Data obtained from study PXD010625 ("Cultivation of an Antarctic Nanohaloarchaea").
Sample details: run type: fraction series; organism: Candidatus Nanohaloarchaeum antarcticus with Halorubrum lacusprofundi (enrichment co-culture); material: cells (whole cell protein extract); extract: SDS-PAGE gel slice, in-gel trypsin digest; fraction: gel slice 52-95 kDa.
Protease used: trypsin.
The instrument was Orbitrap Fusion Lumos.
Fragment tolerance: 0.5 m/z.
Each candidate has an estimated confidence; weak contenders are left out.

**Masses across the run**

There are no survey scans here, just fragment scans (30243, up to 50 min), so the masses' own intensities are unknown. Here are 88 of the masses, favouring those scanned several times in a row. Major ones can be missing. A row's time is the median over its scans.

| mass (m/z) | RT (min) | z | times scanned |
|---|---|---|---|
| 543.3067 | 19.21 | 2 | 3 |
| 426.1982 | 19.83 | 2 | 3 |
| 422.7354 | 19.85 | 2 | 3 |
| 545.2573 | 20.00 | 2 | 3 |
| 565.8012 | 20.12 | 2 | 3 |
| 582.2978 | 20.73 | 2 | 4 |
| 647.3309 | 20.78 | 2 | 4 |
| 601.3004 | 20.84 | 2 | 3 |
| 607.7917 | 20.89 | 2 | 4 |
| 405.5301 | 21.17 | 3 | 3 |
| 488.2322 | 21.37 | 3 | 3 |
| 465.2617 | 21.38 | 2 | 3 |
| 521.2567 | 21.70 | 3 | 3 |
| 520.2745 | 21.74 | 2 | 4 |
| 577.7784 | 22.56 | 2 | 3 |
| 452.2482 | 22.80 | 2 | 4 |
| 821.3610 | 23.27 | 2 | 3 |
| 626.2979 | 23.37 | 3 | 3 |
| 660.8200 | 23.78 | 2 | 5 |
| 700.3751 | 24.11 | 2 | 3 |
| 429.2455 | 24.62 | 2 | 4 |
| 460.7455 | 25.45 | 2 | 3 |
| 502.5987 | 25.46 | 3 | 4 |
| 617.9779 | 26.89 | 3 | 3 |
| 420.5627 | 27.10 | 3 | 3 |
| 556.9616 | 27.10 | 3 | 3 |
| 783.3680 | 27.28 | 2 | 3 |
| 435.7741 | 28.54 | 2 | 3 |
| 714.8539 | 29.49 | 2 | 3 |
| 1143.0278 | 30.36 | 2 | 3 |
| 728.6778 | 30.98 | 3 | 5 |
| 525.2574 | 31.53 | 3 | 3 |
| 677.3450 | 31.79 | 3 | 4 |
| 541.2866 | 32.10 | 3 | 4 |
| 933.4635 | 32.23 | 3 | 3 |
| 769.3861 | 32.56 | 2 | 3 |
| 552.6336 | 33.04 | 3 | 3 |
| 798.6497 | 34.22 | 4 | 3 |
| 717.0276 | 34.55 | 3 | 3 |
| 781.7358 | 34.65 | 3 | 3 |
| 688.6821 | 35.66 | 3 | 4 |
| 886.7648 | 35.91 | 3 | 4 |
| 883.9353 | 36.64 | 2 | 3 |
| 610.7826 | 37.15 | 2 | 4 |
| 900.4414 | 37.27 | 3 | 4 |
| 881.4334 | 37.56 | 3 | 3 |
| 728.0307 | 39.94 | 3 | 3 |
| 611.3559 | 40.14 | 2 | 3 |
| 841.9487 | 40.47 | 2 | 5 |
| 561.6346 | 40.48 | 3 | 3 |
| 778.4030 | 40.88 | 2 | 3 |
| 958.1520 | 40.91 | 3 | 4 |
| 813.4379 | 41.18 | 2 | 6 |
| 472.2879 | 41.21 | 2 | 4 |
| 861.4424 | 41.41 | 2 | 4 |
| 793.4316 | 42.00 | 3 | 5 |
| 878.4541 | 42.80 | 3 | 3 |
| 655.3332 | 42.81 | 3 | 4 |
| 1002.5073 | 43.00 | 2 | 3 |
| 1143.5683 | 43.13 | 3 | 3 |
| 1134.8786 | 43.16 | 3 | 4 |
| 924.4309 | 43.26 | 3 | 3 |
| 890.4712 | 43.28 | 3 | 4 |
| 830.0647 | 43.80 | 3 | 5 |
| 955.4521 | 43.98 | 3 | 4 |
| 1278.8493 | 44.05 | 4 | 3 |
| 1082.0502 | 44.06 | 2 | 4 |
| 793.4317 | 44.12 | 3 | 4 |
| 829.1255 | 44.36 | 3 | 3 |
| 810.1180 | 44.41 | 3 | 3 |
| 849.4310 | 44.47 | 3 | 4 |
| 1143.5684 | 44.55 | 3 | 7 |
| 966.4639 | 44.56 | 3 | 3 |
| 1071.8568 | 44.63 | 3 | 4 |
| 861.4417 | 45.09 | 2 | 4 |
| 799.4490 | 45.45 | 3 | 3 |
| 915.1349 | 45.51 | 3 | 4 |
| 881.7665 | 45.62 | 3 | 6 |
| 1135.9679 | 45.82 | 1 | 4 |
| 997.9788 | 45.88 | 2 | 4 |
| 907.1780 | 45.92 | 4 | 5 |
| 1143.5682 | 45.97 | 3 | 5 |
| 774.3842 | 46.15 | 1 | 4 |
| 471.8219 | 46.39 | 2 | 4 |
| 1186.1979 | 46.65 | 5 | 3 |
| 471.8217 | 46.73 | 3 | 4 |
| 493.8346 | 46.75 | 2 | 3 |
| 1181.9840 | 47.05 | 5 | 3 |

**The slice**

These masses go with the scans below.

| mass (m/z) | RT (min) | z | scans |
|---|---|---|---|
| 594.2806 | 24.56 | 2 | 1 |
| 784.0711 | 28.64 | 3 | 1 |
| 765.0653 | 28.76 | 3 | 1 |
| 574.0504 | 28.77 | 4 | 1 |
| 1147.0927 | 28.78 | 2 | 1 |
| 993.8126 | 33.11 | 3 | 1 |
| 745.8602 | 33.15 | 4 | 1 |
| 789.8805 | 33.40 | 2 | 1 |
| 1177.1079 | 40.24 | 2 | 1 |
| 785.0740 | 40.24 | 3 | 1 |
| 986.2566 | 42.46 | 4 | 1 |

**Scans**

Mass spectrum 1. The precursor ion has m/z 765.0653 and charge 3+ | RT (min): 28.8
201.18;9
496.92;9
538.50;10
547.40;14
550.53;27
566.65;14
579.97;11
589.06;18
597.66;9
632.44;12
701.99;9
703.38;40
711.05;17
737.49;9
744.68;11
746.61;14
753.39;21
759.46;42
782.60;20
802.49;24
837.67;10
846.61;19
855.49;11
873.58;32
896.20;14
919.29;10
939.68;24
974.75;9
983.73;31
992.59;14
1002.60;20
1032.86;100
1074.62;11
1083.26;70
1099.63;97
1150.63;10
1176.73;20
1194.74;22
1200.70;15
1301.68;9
Hits:
- EVVEERLHTTPEAVAELNTR [0.99]
Matched peaks: 632.44 y5; 703.38 y6; 802.49 y7; 873.58 y8; 1002.60 y9; 1099.63 y10; 550.53 y10 2+; 1200.70 y11; 1301.68 y12; 919.29 y16 2+; 983.73 y17 2+; 1032.86 y18 2+; 855.49 b7; 992.59 b8; 496.92 b8 2+; 547.40 b9 2+; 1194.74 b10; 746.61 b13 2+; 896.20 b16 2+; 974.75 y17-H2O 2+; 589.06 b10-H2O 2+; 701.99 b12-H2O 2+; 737.49 b13-H2O 2+; 201.18 a2; 597.66 b16 3+ or b10 2+; 711.05 b12 2+ or y13-H2O 2+; 759.46 p-H2O 3+

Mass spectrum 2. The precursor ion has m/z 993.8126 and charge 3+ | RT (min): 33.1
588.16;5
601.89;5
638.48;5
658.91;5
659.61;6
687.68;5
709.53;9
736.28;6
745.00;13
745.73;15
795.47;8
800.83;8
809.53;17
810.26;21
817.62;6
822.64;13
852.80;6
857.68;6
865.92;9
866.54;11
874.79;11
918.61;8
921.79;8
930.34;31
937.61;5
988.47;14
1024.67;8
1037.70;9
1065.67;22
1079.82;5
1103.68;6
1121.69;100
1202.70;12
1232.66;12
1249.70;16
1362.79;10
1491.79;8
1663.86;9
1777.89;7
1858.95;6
Hits:
- FEIRDGVTFHNGDELQPSDIAYSVNR [0.99]
Matched peaks: 638.48 y5; 709.53 y6; 822.64 y7; 937.61 y8; 1024.67 y9; 1121.69 y10; 1249.70 y11; 1362.79 y12; 1491.79 y13; 1663.86 y15; 1777.89 y16; 817.62 b7; 918.61 b8; 1065.67 b9; 1202.70 b10; 601.89 b10 2+; 658.91 b11 2+; 687.68 b12 2+; 745.00 b13 2+; 809.53 b14 2+; 865.92 b15 2+; 1858.95 b16; 930.34 b16 2+; 1079.82 b19 2+; 1103.68 y10-H2O; 1232.66 y11-NH3; 1037.70 a9; 800.83 b14-H2O 2+ or b14-NH3 2+

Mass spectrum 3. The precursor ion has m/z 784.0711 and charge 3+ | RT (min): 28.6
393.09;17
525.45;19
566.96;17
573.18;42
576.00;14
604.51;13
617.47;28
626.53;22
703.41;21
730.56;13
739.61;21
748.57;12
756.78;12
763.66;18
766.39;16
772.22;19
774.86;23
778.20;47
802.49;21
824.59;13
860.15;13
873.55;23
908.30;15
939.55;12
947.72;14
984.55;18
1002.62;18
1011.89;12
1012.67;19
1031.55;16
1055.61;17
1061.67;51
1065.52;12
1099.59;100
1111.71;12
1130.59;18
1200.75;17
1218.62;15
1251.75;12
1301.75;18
Relative to scan 1, the neutral mass is about 57.02 Da heavier. Recurring here: that scan's y6, y7, y8, y9, y10, y11 and y12. Shifted by that mass, divided by the ion's charge: that scan's b8 2+ to 525.45, b9 2+ to 576.00, b10 to 1251.75, b13 2+ to 774.86, y16 2+ to 947.72.
Hits:
- EVVEERLH(+57.02)TTPEAVAELNTR [0.75]
- EVVEE(+57.02)RLHTTPEAVAELNTR [0.10]
Positional isomers that this scan does not fully resolve.
Matched peaks (first sequence): 703.41 y6; 802.49 y7; 873.55 y8; 1002.62 y9; 1099.59 y10; 1200.75 y11; 1301.75 y12; 748.57 y13 2+; 947.72 y16 2+; 1061.67 y18 2+; 525.45 b8 2+; 576.00 b9 2+; 1251.75 b10; 626.53 b10 2+; 774.86 b13 2+; 824.59 b14 2+; 860.15 b15 2+; 984.55 y9-H2O; 1031.55 b8-H2O; 617.47 b10-H2O 2+; 730.56 b12-H2O 2+; 739.61 b12 2+ or y13-H2O 2+; 778.20 p-H2O 3+

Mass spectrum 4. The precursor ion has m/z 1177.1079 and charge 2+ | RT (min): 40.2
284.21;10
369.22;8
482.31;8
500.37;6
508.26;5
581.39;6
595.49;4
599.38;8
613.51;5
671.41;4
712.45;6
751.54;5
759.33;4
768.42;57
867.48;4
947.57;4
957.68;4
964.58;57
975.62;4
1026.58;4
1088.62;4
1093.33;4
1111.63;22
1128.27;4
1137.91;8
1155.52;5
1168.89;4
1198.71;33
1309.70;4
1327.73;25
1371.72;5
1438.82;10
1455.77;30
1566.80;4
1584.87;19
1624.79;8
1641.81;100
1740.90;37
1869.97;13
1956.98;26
Hits:
- IGLLSEVGEQESFPVPYYVAR [0.99]
Matched peaks: 508.26 y4; 671.41 y5; 768.42 y6; 867.48 y7; 964.58 y8; 1111.63 y9; 1198.71 y10; 1327.73 y11; 1455.77 y12; 1584.87 y13; 1641.81 y14; 1740.90 y15; 1869.97 y16; 1956.98 y17; 284.21 b3; 613.51 b6; 712.45 b7; 1026.58 b10; 1155.52 b11; 947.57 y8-NH3; 1309.70 y11-H2O; 1438.82 y12-NH3; 1566.80 y13-H2O; 1624.79 y14-NH3; 595.49 b6-H2O; 751.54 b8-H2O; 1371.72 b13-H2O; 369.22 a4

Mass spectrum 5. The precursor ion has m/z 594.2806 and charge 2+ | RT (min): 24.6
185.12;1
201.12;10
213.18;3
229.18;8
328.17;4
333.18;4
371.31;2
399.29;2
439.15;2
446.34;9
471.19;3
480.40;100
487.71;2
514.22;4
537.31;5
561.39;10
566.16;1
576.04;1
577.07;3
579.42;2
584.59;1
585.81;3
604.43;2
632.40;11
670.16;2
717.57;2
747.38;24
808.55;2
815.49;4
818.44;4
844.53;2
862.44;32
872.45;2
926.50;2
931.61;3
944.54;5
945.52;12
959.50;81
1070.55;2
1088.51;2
Hits:
- VEPDDADLSAR [0.98]
Matched peaks: 333.18 y3; 446.34 y4; 561.39 y5; 632.40 y6; 747.38 y7; 862.44 y8; 959.50 y9; 480.40 y9 2+; 229.18 b2; 1070.55 y10-H2O; 201.12 a2

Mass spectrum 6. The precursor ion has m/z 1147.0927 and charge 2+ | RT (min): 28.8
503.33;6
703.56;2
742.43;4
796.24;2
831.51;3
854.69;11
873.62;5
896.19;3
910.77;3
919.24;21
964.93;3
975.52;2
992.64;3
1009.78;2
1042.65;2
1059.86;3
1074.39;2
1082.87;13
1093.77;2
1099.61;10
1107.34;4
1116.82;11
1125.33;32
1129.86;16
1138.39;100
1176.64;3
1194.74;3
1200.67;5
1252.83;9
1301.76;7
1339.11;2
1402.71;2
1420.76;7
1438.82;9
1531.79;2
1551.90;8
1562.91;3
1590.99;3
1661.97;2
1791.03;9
Same neutral mass as scan 1, at another charge and at about the same time. The peaks in common include scan 1's b10, b16 2+, y6, y8, y10, y11, y12 and y16 2+.
Hits:
- EVVEERLHTTPEAVAELNTR [0.99]
Matched peaks: 503.33 y4; 703.56 y6; 873.62 y8; 1099.61 y10; 1200.67 y11; 1301.76 y12; 1438.82 y13; 1551.90 y14; 854.69 y15 2+; 919.24 y16 2+; 1082.87 y19 2+; 742.43 b6; 992.64 b8; 1093.77 b9; 1194.74 b10; 1590.99 b14; 1661.97 b15; 831.51 b15 2+; 1791.03 b16; 896.19 b16 2+; 1009.78 b18 2+; 975.52 b8-NH3; 1176.64 b10-H2O; 1402.71 b12-H2O; 1562.91 a14; 1138.39 p-H2O 2+

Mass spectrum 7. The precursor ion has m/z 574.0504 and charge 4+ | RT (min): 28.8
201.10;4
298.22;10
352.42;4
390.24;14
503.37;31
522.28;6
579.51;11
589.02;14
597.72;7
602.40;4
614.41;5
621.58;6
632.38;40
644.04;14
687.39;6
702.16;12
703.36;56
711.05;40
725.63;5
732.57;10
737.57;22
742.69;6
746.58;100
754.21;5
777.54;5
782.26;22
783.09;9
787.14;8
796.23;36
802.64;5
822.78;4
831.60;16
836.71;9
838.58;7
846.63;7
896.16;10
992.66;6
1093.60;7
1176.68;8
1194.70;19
The same neutral mass as scan 1, in a different charge state and at about the same time. Shared peaks include scan 1's b8, b10, b13 2+, b16 2+, y5, y6 and y7.
Hits:
- EVVEERLHTTPEAVAELNTR [0.99]
Matched peaks: 390.24 y3; 503.37 y4; 632.38 y5; 703.36 y6; 352.42 y6 2+; 802.64 y7; 992.66 b8; 1093.60 b9; 1194.70 b10; 711.05 b12 2+; 746.58 b13 2+; 796.23 b14 2+; 831.60 b15 2+; 896.16 b16 2+; 614.41 y5-H2O; 838.58 b7-NH3; 1176.68 b10-H2O; 589.02 b10-H2O 2+; 702.16 b12-H2O 2+; 737.57 b13-H2O 2+; 787.14 b14-H2O 2+; 201.10 a2

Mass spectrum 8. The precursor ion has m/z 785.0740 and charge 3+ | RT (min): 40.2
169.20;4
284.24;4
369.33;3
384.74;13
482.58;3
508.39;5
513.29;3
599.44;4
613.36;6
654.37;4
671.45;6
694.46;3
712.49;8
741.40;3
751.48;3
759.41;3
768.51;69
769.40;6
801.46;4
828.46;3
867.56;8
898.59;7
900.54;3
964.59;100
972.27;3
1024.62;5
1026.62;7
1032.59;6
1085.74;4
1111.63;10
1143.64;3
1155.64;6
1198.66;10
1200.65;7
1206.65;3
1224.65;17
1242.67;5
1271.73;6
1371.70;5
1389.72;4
Same neutral mass as scan 4, at another charge and at about the same time. The peaks in common include that scan's b11, y4, y5, y6, y7, y8, y9 and y10.
Hits:
- IGLLSEVGEQESFPVPYYVAR [0.99]
Matched peaks: 508.39 y4; 671.45 y5; 768.51 y6; 384.74 y6 2+; 867.56 y7; 964.59 y8; 1111.63 y9; 1198.66 y10; 284.24 b3; 613.36 b6; 712.49 b7; 898.59 b9; 1026.62 b10; 1155.64 b11; 1242.67 b12; 1389.72 b13; 654.37 y5-NH3; 694.46 b7-H2O; 1224.65 b12-H2O; 1371.70 b13-H2O; 369.33 a4

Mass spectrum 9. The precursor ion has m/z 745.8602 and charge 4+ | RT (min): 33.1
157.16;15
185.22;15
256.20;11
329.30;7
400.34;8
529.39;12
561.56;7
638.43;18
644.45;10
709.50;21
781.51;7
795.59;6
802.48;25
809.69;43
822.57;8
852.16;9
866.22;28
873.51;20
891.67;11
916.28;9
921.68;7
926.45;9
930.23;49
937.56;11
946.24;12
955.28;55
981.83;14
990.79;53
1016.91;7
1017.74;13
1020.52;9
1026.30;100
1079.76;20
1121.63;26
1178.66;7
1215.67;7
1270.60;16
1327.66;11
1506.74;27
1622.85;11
Compared with scan 2, this peptide measures about 1.00 Da heavier. Recurring here: scan 2's b14 2+, y5, y6, y7, y8 and y10.
Hits:
- FEIRDGVTFHN(+0.98)GDELQPSDIAYSVNR [0.50]
- FEIRDGVTFHNGDELQPSDIAYSVNR as its M+1 isotope [0.40]
Deamidation and a 13C precursor both add about 1 Da.
Matched peaks (first sequence): 638.43 y5; 709.50 y6; 822.57 y7; 937.56 y8; 1121.63 y10; 561.56 y10 2+; 809.69 b14 2+; 157.16 y1-H2O; 529.39 b4-NH3; 644.45 b5-NH3; 400.34 b7-H2O 2+; 921.68 b16-H2O 2+; 930.23 b16 2+ or b25-H2O 3+

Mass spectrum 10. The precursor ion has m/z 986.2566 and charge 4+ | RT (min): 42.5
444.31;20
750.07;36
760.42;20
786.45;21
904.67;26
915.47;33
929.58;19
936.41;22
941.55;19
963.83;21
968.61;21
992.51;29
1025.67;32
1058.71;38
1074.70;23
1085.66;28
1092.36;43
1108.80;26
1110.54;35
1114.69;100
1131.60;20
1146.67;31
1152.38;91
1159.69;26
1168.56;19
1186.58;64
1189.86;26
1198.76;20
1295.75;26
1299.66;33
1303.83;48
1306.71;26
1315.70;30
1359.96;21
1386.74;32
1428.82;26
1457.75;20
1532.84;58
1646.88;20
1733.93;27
Hits:
- FGGNIIGAIQDHISGTYLLTHSNPEFTETQALDLLR [0.90]
Matched peaks: 929.58 y8; 1058.71 y9; 1159.69 y10; 1306.71 y11; 1532.84 y13; 1646.88 y14; 1733.93 y15; 1303.83 y23 2+; 1428.82 y25 2+; 1114.69 y30 3+; 1152.38 y31 3+; 1189.86 y32 3+

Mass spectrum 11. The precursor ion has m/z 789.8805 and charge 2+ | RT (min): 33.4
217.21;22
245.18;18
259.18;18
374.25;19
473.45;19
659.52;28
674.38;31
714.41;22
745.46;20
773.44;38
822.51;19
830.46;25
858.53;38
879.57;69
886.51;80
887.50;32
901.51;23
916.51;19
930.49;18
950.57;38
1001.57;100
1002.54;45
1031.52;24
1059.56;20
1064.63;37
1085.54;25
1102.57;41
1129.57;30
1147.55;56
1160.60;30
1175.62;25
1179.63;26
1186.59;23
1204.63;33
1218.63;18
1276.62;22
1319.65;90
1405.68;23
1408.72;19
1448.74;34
Hits:
- VADNDNAGYWAALAK [0.99]
Matched peaks: 473.45 y5; 659.52 y6; 822.51 y7; 879.57 y8; 950.57 y9; 1064.63 y10; 1179.63 y11; 1408.72 y13; 1276.62 y12-NH3

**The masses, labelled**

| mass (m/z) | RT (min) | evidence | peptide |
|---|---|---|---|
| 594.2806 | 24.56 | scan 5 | VEPDDADLSAR |
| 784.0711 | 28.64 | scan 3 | EVVEERLH(+57.02)TTPEAVAELNTR (site uncertain) |
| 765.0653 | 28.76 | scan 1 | EVVEERLHTTPEAVAELNTR |
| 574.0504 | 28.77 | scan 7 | EVVEERLHTTPEAVAELNTR |
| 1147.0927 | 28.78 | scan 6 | EVVEERLHTTPEAVAELNTR |
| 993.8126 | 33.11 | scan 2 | FEIRDGVTFHNGDELQPSDIAYSVNR |
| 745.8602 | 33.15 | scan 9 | FEIRDGVTFHN(+0.98)GDELQPSDIAYSVNR (uncertain) |
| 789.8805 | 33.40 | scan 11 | VADNDNAGYWAALAK |
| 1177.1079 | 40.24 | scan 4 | IGLLSEVGEQESFPVPYYVAR |
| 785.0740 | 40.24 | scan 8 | IGLLSEVGEQESFPVPYYVAR |
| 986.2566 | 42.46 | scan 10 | FGGNIIGAIQDHISGTYLLTHSNPEFTETQALDLLR |